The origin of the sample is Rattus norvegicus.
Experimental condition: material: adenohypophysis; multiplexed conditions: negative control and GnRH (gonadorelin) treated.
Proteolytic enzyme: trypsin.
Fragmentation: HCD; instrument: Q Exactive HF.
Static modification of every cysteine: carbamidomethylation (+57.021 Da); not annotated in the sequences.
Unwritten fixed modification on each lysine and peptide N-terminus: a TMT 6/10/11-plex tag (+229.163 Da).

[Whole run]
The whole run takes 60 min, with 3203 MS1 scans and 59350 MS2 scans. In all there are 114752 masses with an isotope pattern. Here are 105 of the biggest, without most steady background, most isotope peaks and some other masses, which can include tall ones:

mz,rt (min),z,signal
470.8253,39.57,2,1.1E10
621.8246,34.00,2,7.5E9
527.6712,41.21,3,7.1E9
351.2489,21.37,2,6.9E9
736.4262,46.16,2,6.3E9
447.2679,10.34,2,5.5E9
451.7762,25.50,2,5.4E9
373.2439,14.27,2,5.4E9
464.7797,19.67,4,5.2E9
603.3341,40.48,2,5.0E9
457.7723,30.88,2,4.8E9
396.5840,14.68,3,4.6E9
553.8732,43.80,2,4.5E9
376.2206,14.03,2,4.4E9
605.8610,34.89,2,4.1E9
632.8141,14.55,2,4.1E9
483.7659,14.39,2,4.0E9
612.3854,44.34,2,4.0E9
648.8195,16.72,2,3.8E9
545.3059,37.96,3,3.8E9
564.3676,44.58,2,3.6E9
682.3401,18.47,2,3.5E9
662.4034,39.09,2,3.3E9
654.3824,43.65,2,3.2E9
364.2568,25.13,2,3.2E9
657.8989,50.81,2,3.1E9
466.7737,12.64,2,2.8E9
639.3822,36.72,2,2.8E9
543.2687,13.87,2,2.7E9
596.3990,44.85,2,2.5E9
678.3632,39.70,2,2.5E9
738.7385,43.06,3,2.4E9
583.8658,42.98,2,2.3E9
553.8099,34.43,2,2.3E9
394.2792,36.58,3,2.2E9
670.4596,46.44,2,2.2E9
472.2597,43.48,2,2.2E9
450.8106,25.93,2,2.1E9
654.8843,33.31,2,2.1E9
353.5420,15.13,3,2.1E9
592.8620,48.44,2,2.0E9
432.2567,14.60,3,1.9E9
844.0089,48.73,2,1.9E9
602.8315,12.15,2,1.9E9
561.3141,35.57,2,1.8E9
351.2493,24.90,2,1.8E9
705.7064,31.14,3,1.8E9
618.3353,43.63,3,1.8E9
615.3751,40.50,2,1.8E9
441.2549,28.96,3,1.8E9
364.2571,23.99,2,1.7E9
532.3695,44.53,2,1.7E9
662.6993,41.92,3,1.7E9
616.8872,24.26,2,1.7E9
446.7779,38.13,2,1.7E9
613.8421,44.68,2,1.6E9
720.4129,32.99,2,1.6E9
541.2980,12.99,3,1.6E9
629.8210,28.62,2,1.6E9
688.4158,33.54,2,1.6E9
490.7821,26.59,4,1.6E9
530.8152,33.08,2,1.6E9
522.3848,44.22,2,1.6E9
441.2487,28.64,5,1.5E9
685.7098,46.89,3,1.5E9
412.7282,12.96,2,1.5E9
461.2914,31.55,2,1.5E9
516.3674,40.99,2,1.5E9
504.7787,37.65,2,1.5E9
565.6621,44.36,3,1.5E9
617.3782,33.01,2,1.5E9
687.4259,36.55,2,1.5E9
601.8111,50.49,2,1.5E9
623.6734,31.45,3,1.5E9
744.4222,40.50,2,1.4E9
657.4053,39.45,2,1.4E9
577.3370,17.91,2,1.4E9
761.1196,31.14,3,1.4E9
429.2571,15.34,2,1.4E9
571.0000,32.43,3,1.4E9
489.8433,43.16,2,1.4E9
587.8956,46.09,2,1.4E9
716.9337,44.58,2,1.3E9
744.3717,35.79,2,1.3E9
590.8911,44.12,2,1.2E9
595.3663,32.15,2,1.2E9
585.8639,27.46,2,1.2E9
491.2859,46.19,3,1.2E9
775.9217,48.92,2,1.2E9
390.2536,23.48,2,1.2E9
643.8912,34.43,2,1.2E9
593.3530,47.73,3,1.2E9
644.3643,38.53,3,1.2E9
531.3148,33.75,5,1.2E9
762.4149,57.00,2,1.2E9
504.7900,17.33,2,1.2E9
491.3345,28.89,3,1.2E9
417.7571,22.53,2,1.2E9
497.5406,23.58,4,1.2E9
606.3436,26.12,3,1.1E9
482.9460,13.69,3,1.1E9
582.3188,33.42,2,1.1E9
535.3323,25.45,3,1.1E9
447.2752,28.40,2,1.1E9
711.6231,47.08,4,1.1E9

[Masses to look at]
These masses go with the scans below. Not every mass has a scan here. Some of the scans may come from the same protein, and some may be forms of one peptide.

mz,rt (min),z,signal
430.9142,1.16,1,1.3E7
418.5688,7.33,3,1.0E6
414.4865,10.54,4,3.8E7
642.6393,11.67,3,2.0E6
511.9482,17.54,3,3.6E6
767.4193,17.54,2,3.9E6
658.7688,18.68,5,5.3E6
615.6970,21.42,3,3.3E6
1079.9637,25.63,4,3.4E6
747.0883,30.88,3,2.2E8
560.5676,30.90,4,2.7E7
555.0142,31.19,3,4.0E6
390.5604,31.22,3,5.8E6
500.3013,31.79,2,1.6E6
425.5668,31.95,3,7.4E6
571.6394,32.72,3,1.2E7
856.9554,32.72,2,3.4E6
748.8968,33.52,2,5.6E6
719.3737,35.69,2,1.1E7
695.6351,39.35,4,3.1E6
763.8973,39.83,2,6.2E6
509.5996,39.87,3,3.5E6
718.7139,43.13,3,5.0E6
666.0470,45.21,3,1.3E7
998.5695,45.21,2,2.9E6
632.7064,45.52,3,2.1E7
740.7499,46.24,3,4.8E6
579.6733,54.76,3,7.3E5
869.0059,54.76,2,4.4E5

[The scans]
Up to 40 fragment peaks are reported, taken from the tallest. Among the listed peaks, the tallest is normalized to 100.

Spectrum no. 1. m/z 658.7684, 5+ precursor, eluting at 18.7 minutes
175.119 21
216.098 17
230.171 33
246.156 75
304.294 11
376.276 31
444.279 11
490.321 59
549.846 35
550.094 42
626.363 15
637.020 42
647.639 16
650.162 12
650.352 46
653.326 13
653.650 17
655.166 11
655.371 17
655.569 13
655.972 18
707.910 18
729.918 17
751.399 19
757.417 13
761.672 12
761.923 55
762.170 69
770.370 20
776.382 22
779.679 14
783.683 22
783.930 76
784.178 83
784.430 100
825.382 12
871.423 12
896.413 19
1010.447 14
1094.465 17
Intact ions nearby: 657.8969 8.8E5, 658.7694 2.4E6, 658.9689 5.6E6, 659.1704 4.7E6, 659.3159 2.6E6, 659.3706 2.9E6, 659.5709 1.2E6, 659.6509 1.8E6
Sequences that fit:
  KATQVGEKPPKDESASEESEAR (prob. 60%)
  none of these (prob. 40%)
Source protein: Vasodilator-stimulated phosphoprotein (Predicted), isoform CRA_e (Vasp, A6J8L6), if the peptide is right
Ions assigned: {"175.119": "y1", "230.171": "cleaved tag", "246.156": "y2", "655.166": "prec-H2O^5", "655.371": "prec-NH3^5", "655.569": "prec-NH3^5 isotope", "1094.465": "y10"}

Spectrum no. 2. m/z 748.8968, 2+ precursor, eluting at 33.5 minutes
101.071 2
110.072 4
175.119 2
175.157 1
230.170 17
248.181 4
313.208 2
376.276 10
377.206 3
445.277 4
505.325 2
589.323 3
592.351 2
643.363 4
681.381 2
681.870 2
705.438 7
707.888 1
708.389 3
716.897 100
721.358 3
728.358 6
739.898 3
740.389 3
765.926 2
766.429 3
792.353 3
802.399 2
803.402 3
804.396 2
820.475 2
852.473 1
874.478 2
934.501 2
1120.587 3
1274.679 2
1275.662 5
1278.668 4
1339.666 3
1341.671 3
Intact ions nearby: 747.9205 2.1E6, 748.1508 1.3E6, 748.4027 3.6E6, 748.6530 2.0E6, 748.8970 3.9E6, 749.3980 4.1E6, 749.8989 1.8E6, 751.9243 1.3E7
Sequences that fit:
  M[Oxidation]WNDLSEK (prob. 99%)
Source protein: Nucleolar transcription factor 1 (Ubtf, P25977)
Ions assigned: {"230.170": "cleaved tag", "376.276": "y1", "377.206": "b1", "505.325": "y2", "592.351": "y3", "705.438": "y4", "716.897": "prec-CH4SO++", "728.358": "b4-CH4SO", "739.898": "prec-H2O++", "740.389": "prec-NH3++", "792.353": "b4", "820.475": "y5", "934.501": "y6", "1120.587": "y7"}

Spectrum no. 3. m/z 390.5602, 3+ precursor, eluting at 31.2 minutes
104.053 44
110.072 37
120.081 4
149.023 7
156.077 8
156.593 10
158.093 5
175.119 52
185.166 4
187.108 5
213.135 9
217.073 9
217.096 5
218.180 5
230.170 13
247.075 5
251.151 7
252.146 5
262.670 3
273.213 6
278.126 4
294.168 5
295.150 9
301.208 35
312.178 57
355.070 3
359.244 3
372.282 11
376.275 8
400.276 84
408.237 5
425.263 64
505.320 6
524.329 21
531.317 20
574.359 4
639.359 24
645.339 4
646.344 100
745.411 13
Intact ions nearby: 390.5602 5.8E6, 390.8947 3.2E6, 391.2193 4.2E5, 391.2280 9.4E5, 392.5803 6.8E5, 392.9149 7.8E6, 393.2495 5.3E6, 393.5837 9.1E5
Sequences that fit:
  AVMDVLHR (prob. 99%)
Source protein: Pyridoxal kinase (Pdxk, O35331)
Ions assigned: {"104.053": "imm. M", "110.072": "imm. H", "156.593": "y2++", "158.093": "y1-NH3", "175.119": "y1", "213.135": "y3++", "230.170": "cleaved tag", "247.075": "int. MD", "251.151": "int. LH", "262.670": "y4++", "273.213": "a1", "294.168": "y2-H2O", "295.150": "y2-NH3", "301.208": "b1", "312.178": "y2", "372.282": "a2", "400.276": "b2", "408.237": "y3-NH3", "425.263": "y3", "524.329": "y4", "531.317": "b3", "639.359": "y5", "646.344": "b4", "745.411": "b5"}

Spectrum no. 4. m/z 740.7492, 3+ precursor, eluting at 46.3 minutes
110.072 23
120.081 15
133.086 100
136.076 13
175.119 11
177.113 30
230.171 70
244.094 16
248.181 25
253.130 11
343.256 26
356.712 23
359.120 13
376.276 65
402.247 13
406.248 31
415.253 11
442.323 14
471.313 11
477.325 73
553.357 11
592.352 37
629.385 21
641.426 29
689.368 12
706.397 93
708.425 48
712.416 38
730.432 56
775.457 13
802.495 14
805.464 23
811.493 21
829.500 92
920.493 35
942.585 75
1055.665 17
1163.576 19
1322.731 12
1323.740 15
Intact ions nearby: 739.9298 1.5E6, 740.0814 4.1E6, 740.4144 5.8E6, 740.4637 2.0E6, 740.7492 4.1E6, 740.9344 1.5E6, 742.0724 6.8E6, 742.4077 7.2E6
Sequences that fit:
  IQSATVLLNEDVNDTK as its M+2 isotope (prob. 85%)
  none of these (prob. 15%)
Source protein: F-box protein 22 (Fbxo22, Q32Q88)
Ions assigned: {"230.171": "cleaved tag", "244.094": "int. NE", "343.256": "b1", "359.120": "int. NED", "376.276": "y1", "471.313": "b2", "477.325": "y2", "592.352": "y3", "629.385": "b4", "689.368": "y4-NH3", "706.397": "y4", "712.416": "b5-H2O", "730.432": "b5", "805.464": "y5", "811.493": "b6-H2O", "829.500": "b6", "920.493": "y6", "942.585": "b7", "1055.665": "b8", "1163.576": "y8"}

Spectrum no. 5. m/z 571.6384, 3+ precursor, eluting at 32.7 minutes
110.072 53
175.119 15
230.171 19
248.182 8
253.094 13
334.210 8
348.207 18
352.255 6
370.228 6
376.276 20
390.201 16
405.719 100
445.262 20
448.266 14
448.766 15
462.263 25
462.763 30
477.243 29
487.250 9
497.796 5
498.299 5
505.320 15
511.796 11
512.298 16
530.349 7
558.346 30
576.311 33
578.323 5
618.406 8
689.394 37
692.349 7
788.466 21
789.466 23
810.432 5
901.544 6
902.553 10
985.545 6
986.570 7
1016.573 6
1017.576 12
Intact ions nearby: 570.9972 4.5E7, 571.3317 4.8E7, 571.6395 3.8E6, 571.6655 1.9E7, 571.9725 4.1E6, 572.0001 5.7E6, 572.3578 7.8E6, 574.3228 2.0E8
Sequences that fit:
  TTMETACALEK (prob. 90%)
Source protein: F-box protein 22 (Fbxo22, Q32Q88)
Ions assigned: {"230.171": "cleaved tag", "376.276": "y1", "505.320": "y2", "618.406": "y3", "692.349": "b4"}
Probable second peptide in the scan: SQIHDIVLVGGSTR (3+), giving y1 175.119, b2 445.262, y5 477.243, b3 558.346, y6 576.311, y7 689.394, y8 788.466, b5 810.432, y9 901.544, y10 1016.573

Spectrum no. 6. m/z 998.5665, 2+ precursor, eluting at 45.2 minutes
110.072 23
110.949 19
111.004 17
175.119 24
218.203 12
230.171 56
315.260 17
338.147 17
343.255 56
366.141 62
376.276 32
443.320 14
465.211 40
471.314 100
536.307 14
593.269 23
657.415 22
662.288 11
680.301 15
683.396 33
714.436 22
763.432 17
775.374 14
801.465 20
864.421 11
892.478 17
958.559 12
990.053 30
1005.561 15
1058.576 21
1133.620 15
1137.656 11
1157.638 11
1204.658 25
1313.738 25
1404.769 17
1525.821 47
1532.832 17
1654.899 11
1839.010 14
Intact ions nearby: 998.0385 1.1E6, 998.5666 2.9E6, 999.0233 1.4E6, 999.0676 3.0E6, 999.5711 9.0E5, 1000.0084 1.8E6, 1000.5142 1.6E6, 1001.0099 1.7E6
Sequences that fit:
  LQPDQQVVINCAIIR (prob. 90%)
Source protein: Vasodilator-stimulated phosphoprotein (Predicted), isoform CRA_e (Vasp, A6J8L6)
Ions assigned: {"175.119": "y1", "230.171": "cleaved tag", "315.260": "a1", "343.255": "b1", "443.320": "a2", "471.314": "b2", "683.396": "b4", "958.559": "y8", "990.053": "prec-NH3++", "1137.656": "b8", "1313.738": "y11", "1525.821": "y13"}

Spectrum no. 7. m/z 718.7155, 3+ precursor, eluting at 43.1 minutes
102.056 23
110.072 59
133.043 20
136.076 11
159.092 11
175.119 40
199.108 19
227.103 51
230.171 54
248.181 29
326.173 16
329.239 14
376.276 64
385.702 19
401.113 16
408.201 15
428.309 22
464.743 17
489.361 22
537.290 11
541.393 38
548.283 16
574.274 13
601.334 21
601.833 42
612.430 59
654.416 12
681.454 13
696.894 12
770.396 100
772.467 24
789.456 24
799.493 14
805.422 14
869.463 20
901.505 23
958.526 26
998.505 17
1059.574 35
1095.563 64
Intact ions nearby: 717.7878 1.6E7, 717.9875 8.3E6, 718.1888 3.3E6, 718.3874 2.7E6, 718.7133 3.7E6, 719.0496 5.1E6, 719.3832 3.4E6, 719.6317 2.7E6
Sequences that fit:
  VVIACEGTPEVPVHFDR (prob. 99%)
Source protein: Ribonuclease 4 (Rnase4, O55004)
Ions assigned: {"102.056": "imm. E", "110.072": "imm. H", "133.043": "imm. C(cam)", "175.119": "y1", "199.108": "int. TP", "227.103": "int. PE", "230.171": "cleaved tag", "326.173": "int. PEV", "329.239": "b1", "385.702": "y6++", "428.309": "b2", "541.393": "b3", "548.283": "y9++", "574.274": "y4", "612.430": "b4", "770.396": "y6", "772.467": "b5", "869.463": "y7", "901.505": "b6", "958.526": "b7", "998.505": "y8", "1059.574": "b8", "1095.563": "y9"}

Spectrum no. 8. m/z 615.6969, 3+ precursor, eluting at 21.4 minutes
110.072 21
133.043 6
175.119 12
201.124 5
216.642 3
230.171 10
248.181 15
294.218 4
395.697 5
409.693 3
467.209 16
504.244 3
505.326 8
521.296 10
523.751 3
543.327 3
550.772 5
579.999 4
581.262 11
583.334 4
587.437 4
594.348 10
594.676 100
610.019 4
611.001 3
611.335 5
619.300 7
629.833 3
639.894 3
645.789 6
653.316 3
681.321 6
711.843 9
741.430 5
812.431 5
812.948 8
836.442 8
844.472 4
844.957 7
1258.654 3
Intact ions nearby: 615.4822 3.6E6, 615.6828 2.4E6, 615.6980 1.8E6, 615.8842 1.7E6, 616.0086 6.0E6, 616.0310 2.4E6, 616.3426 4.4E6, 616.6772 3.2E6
Sequences that fit:
  KPPVEPQAGPGPGR (prob. 90%)
Source protein: Thyrotroph embryonic factor (Tef, P41224)
Ions assigned: {"175.119": "y1", "230.171": "cleaved tag", "294.218": "b1++", "505.326": "b5++", "587.437": "b1", "610.019": "prec-NH3+++", "611.335": "y7", "629.833": "y13++", "836.442": "y9", "1258.654": "y13"}

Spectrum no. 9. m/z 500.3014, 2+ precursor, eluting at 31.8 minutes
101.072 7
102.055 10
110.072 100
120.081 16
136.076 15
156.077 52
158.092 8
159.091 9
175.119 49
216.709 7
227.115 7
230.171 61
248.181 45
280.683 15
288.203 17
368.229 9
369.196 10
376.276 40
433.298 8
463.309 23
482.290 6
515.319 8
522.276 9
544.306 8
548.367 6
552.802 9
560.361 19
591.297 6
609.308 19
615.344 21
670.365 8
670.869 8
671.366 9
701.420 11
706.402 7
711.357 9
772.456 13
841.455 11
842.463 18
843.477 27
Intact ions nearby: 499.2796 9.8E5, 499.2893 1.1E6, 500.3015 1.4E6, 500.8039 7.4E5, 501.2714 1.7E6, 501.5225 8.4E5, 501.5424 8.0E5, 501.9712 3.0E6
Sequences that fit:
  GWAAPIR (prob. 65%)
  none of these (prob. 35%)
Source protein: Haloacid dehalogenase like hydrolase domain containing 5 (Hdhd5, D3ZQB6), if the peptide is right
Ions assigned: {"158.092": "y1-NH3", "159.091": "imm. W", "175.119": "y1", "230.171": "cleaved tag", "288.203": "y2", "368.229": "y3-NH3", "544.306": "b3", "615.344": "b4"}

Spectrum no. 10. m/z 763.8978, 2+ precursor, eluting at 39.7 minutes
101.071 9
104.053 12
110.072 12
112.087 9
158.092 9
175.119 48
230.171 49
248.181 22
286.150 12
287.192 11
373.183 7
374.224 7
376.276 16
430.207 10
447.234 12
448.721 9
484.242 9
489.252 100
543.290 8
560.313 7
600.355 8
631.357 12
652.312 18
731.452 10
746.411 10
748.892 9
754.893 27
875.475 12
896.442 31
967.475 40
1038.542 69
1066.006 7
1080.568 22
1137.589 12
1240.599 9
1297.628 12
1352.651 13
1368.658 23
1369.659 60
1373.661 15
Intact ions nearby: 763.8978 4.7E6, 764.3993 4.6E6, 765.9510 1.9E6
Sequences that fit:
  GSDYLMALGSQR (prob. 99%)
Source protein: Pyridoxal kinase (Pdxk, O35331)
Ions assigned: {"101.071": "imm. Q", "104.053": "imm. M", "112.087": "imm. R-NH3", "158.092": "y1-NH3", "175.119": "y1", "230.171": "cleaved tag", "286.150": "y2-NH3", "287.192": "b1", "373.183": "y3-NH3", "374.224": "b2", "430.207": "y4-NH3", "447.234": "y4", "489.252": "b3", "543.290": "y5-NH3", "560.313": "y5", "631.357": "y6", "652.312": "b4", "754.893": "prec-H2O++", "875.475": "y8", "896.442": "b6", "967.475": "b7", "1038.542": "y9", "1080.568": "b8", "1137.589": "b9", "1240.599": "y11", "1352.651": "b11"}

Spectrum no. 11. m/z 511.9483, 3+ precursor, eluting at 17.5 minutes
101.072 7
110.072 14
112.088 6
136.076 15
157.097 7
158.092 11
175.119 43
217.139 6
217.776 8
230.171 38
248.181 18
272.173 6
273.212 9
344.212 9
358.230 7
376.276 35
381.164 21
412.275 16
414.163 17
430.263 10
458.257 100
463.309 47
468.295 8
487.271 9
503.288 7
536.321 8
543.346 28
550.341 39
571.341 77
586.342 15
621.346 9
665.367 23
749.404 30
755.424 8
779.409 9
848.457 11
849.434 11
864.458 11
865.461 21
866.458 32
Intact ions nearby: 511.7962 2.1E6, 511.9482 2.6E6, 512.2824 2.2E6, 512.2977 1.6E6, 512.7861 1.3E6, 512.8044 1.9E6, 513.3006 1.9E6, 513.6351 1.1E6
Sequences that fit:
  NNLPSNDSSK (prob. 99%)
Source protein: Nucleolar transcription factor 1 (Ubtf, P25977)
Ions assigned: {"230.171": "cleaved tag", "344.212": "b1", "376.276": "y1", "414.163": "int. PSND", "430.263": "a2", "458.257": "b2", "463.309": "y2", "543.346": "a3", "550.341": "y3", "571.341": "b3", "665.367": "y4", "755.424": "b5", "779.409": "y5"}

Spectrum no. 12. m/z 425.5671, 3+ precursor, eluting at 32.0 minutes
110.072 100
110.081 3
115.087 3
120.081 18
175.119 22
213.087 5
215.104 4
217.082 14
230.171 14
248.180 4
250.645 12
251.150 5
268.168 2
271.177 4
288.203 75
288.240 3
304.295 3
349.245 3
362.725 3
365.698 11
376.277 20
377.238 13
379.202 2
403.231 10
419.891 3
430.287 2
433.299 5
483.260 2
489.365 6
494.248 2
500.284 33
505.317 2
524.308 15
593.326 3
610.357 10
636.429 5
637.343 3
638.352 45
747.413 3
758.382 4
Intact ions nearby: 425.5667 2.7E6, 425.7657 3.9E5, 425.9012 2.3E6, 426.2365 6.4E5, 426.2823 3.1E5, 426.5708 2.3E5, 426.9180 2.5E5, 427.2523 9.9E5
Sequences that fit:
  FFNHPDLR (prob. 99%)
Source protein: NADH dehydrogenase [ubiquinone] iron-sulfur protein 3, mitochondrial (Ndufs3, D3ZG43)
Ions assigned: {"110.072": "imm. H", "120.081": "imm. F", "175.119": "y1", "213.087": "int. PD", "230.171": "cleaved tag", "250.645": "y4++", "271.177": "y2-NH3", "288.203": "y2", "349.245": "a1", "377.238": "b1", "379.202": "b4-H2O++", "403.231": "y3", "419.891": "prec-NH3+++", "483.260": "y4-NH3", "494.248": "b6++", "500.284": "y4", "524.308": "b2", "610.357": "a3", "637.343": "y5", "638.352": "b3", "758.382": "b4-NH3"}

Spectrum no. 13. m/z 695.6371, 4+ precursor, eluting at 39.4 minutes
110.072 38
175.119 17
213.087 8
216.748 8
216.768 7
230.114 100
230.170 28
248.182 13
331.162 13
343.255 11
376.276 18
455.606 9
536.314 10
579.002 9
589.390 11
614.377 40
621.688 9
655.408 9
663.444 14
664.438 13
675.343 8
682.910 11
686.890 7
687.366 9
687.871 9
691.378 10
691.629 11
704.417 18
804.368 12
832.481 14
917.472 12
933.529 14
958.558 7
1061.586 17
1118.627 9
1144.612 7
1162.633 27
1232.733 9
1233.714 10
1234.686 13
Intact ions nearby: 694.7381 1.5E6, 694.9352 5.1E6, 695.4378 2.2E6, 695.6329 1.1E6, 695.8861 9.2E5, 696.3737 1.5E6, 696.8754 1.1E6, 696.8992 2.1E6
Sequences that fit:
  KQVAEVNHLEQQLEEANSVR (prob. 90%)
Source protein: Serine/threonine-protein kinase MRCK alpha (Cdc42bpa, O54874)
Ions assigned: {"110.072": "imm. H", "175.119": "y1", "230.170": "cleaved tag", "455.606": "b8+++", "536.314": "b10+++", "579.002": "b11+++", "614.377": "b7++", "621.688": "b12+++", "675.343": "y6", "682.910": "b8++", "691.378": "prec-NH3++++", "691.629": "prec-NH3++++ isotope", "917.472": "y8", "1144.612": "b16-NH3++"}

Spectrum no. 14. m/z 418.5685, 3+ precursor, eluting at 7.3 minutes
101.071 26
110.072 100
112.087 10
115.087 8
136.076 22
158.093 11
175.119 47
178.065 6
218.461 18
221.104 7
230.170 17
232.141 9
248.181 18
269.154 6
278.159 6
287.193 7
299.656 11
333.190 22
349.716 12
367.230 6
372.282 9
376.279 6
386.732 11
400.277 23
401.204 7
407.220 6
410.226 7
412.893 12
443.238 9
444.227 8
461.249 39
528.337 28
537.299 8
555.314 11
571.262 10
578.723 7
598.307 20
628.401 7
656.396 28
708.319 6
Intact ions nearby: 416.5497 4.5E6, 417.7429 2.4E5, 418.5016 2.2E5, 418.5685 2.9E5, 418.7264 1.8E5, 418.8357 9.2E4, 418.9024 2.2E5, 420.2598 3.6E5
Sequences that fit:
  GLQQHQTGR (prob. 99%)
Source protein: Mitochondrial inner membrane protein Mpv17 (Mpv17, Q5BK62)
Ions assigned: {"101.071": "imm. Q", "110.072": "imm. H", "112.087": "imm. R-NH3", "158.093": "y1-NH3", "175.119": "y1", "230.170": "cleaved tag", "232.141": "y2", "287.193": "b1", "299.656": "y5++", "333.190": "y3", "372.282": "a2", "400.277": "b2", "412.893": "prec-NH3+++", "443.238": "y4-H2O", "444.227": "y4-NH3", "461.249": "y4", "528.337": "b3", "598.307": "y5", "628.401": "a4", "656.396": "b4"}

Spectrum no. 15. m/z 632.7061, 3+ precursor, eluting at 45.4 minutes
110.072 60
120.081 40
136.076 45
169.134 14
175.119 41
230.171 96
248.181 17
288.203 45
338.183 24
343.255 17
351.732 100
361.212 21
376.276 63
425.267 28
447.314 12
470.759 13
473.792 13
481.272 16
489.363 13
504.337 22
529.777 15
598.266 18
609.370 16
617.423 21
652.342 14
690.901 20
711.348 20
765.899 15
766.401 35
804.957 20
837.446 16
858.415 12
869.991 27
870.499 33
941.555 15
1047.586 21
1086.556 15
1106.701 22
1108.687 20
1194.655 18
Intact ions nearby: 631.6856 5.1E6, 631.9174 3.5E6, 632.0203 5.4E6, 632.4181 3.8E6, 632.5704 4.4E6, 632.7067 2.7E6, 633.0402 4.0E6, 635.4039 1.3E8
Sequences that fit:
  KDFPLTGYVELR (prob. 99%)
Source protein: NADH dehydrogenase [ubiquinone] iron-sulfur protein 3, mitochondrial (Ndufs3, D3ZG43)
Ions assigned: {"120.081": "imm. F", "136.076": "imm. Y", "175.119": "y1", "230.171": "cleaved tag", "288.203": "y2", "351.732": "b2++", "425.267": "b3++", "473.792": "b4++", "609.370": "b7++", "690.901": "b8++", "804.957": "b10++", "837.446": "y7", "1047.586": "y9", "1194.655": "y10"}

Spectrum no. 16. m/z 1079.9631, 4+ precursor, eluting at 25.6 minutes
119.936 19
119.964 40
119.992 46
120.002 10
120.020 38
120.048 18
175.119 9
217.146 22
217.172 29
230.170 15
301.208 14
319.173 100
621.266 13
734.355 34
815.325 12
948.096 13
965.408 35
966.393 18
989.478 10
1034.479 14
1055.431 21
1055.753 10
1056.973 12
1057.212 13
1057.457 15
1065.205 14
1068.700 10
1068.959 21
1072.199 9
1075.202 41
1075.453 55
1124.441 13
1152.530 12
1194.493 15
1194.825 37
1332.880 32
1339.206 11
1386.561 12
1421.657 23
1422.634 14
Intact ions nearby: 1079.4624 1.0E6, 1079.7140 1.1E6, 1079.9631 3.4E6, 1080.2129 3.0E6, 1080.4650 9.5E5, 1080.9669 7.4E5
Sequences that fit:
  ACCLPGTYGPDCKECQGGSERPCSGNGYCSGDGSR as its M+2 isotope (prob. 85%)
  none of these (prob. 15%)
Source protein: Protein disulfide isomerase Creld2 (Creld2, Q4G063)
Ions assigned: {"175.119": "y1", "230.170": "cleaved tag", "301.208": "b1", "319.173": "y3", "621.266": "b3", "734.355": "b4", "815.325": "y15++", "948.096": "b21+++", "965.408": "y24+++", "989.478": "b7", "1034.479": "b14++", "1075.202": "prec-NH3++++", "1075.453": "prec-NH3++++ isotope", "1124.441": "y21++", "1152.530": "b8", "1194.493": "y31+++", "1194.825": "y31+++ isotope", "1332.880": "b32+++", "1421.657": "b11"}

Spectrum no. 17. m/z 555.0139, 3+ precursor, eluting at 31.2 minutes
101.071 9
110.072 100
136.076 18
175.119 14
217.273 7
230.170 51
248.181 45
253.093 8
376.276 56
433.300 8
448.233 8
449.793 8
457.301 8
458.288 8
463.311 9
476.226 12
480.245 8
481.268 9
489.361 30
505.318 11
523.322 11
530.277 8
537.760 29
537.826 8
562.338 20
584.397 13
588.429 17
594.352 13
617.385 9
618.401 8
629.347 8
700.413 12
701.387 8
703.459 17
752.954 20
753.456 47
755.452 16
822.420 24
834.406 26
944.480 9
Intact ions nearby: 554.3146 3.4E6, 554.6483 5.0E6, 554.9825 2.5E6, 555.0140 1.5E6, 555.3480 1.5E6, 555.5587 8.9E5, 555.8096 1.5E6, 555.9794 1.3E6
Sequences that fit:
  SLKEEIEK (prob. 90%)
Source protein: Serine/threonine-protein kinase MRCK alpha (Cdc42bpa, O54874)
Ions assigned: {"230.170": "cleaved tag", "376.276": "y1", "449.793": "b4-H2O++", "505.318": "y2", "523.322": "b5++", "617.385": "y6++", "618.401": "y3"}

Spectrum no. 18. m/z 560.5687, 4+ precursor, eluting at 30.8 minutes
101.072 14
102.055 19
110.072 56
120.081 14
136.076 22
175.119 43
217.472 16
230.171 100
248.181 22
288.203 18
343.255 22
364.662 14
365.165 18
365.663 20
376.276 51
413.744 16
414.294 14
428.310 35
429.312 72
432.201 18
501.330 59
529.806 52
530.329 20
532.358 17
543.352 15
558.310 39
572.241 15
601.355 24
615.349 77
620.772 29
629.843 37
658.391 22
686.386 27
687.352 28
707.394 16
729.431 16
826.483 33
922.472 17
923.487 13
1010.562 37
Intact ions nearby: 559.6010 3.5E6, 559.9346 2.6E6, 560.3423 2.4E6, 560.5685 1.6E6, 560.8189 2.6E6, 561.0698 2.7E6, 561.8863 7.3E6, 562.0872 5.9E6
Sequences that fit:
  AEAGEGQKPSPAQLELR (prob. 99%)
Source protein: Pyridoxal kinase (Pdxk, O35331)
Ions assigned: {"101.072": "imm. Q", "102.055": "imm. E", "175.119": "y1", "230.171": "cleaved tag", "288.203": "y2", "413.744": "y7++", "530.329": "y4", "558.310": "b4", "615.349": "b8++", "658.391": "y5", "687.352": "b5", "707.394": "b10++", "729.431": "y6", "826.483": "y7", "1010.562": "y9"}

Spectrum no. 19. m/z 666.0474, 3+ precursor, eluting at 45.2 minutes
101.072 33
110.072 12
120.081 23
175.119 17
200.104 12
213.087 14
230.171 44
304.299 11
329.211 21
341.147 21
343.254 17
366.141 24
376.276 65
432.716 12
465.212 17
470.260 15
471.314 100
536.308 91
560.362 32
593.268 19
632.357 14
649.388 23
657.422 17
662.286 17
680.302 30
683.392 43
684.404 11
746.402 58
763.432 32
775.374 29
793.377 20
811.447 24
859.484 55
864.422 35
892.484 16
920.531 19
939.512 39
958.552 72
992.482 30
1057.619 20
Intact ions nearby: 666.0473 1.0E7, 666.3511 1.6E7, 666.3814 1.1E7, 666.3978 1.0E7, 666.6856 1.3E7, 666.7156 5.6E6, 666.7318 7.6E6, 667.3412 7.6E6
Same neutral mass as scan 6, in a different charge state and at about the same time. Recurring here: scan 6's b1, b2, b4, y1 and y8.
Sequences that fit:
  LQPDQQVVINCAIIR (prob. 99%)
Source protein: Vasodilator-stimulated phosphoprotein (Predicted), isoform CRA_e (Vasp, A6J8L6)
Ions assigned: {"101.072": "imm. Q", "175.119": "y1", "230.171": "cleaved tag", "341.147": "int. QPD", "343.254": "b1", "471.314": "b2", "632.357": "y5", "683.392": "b4", "746.402": "y6", "811.447": "b5", "859.484": "y7", "939.512": "b6", "958.552": "y8", "1057.619": "y9"}

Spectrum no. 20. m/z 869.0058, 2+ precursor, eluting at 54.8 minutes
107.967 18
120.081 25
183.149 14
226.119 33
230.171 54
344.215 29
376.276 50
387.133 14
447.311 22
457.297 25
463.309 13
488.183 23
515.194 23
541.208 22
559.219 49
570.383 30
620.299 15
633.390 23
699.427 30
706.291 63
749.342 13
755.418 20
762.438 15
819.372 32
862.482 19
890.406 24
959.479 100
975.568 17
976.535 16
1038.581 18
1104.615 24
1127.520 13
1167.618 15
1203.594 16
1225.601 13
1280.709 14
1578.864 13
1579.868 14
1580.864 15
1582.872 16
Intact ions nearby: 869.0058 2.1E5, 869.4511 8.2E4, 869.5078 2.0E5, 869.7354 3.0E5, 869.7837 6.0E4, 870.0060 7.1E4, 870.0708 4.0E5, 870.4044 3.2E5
Sequences that fit:
  NILEYLEWAK (prob. 99%)
Source protein: Serine/threonine-protein kinase MRCK alpha (Cdc42bpa, O54874)
Ions assigned: {"230.171": "cleaved tag", "344.215": "b1", "376.276": "y1", "447.311": "y2", "457.297": "b2", "570.383": "b3", "633.390": "y3", "699.427": "b4", "762.438": "y4", "862.482": "b5", "975.568": "b6", "1038.581": "y6", "1104.615": "b7", "1167.618": "y7", "1280.709": "y8"}

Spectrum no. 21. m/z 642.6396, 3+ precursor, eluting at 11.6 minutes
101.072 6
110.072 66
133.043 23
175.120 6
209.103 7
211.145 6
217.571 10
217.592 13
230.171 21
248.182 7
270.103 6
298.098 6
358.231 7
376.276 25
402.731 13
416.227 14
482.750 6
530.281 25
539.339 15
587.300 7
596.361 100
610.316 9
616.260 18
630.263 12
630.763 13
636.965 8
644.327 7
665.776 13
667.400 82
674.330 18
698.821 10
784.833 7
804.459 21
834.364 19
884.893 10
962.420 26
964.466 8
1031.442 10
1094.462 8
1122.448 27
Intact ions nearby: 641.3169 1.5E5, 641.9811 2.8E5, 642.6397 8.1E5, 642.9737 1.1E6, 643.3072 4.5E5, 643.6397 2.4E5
Sequences that fit:
  QGDGSCQCHAGYK (prob. 99%)
Source protein: Protein disulfide isomerase Creld2 (Creld2, Q4G063)
Ions assigned: {"101.072": "imm. Q", "110.072": "imm. H", "133.043": "imm. C(cam)", "209.103": "int. HA", "230.171": "cleaved tag", "270.103": "int. CH-CO", "298.098": "int. CH", "358.231": "b1", "376.276": "y1", "402.731": "y5++", "482.750": "y6++", "530.281": "b3", "539.339": "y2", "587.300": "b4", "596.361": "y3", "630.263": "b9++", "630.763": "b9++ isotope", "636.965": "prec-NH3+++", "665.776": "b10++", "667.400": "y4", "674.330": "b5", "698.821": "y10++", "784.833": "y12++", "804.459": "y5", "834.364": "b6", "962.420": "b7", "1094.462": "a8", "1122.448": "b8"}

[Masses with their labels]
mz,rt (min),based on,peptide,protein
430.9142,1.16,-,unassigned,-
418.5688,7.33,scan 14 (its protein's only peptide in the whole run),GLQQHQTGR,Mpv17 (rests on one peptide)
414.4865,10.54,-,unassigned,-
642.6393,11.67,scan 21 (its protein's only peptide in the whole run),QGDGSCQCHAGYK,Creld2 (rests on one peptide)
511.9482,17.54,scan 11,NNLPSNDSSK,Ubtf
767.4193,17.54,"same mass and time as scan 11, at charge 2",NNLPSNDSSK,Ubtf
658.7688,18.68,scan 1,KATQVGEKPPKDESASEESEAR (uncertain),"Vasp, if the peptide is right"
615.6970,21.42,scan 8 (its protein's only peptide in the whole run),KPPVEPQAGPGPGR,Tef (rests on one peptide)
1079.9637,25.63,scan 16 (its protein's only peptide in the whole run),ACCLPGTYGPDCKECQGGSERPCSGNGYCSGDGSR as its M+2 isotope,Creld2 (rests on one peptide)
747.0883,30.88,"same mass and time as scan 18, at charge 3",AEAGEGQKPSPAQLELR,Pdxk
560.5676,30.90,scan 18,AEAGEGQKPSPAQLELR,Pdxk
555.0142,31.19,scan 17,SLKEEIEK,Cdc42bpa
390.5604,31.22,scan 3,AVMDVLHR,Pdxk
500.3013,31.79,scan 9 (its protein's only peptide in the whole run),GWAAPIR (uncertain),"Hdhd5, if the peptide is right (rests on one peptide)"
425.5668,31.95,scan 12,FFNHPDLR,Ndufs3
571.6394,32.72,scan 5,TTMETACALEK,Fbxo22
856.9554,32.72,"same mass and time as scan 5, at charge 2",TTMETACALEK,Fbxo22
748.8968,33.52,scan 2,M[Oxidation]WNDLSEK,Ubtf
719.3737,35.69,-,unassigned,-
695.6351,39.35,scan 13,KQVAEVNHLEQQLEEANSVR,Cdc42bpa
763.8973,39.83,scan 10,GSDYLMALGSQR,Pdxk
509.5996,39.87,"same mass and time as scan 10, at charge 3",GSDYLMALGSQR,Pdxk
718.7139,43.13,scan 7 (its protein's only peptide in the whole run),VVIACEGTPEVPVHFDR,Rnase4 (rests on one peptide)
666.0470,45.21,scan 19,LQPDQQVVINCAIIR,Vasp
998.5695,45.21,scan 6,LQPDQQVVINCAIIR,Vasp
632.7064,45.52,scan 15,KDFPLTGYVELR,Ndufs3
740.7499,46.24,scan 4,IQSATVLLNEDVNDTK as its M+2 isotope,Fbxo22
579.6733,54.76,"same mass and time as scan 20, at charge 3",NILEYLEWAK,Cdc42bpa
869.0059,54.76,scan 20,NILEYLEWAK,Cdc42bpa

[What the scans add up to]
- Scans 2 and 11: 2 peptides of Nucleolar transcription factor 1 (Ubtf, P25977). These scans cover residues 36-45 and 444-451 of its 764 residues.
- Scans 3, 10 and 18: 3 peptides of Pyridoxal kinase (Pdxk, O35331). These scans cover residues 170-177, 195-206 and 276-292 of its 312 residues.
- Scans 4 and 5: 2 peptides of F-box protein 22 (Fbxo22, Q32Q88). These scans cover residues 123-133 and 281-296 of its 399 residues.
- Scans 12 and 15: 2 peptides of NADH dehydrogenase [ubiquinone] iron-sulfur protein 3, mitochondrial (Ndufs3, D3ZG43). These scans cover residues 259-266 and 281-292 of its 345 residues.
- Scans 13, 17 and 20: 3 peptides of Serine/threonine-protein kinase MRCK alpha (Cdc42bpa, O54874). These scans cover residues 52-61, 491-498 and 501-520 of its 1732 residues.
- Scans 16 and 21: 2 peptides of Protein disulfide isomerase Creld2 (Creld2, Q4G063). These scans cover residues 123-170 of its 349 residues.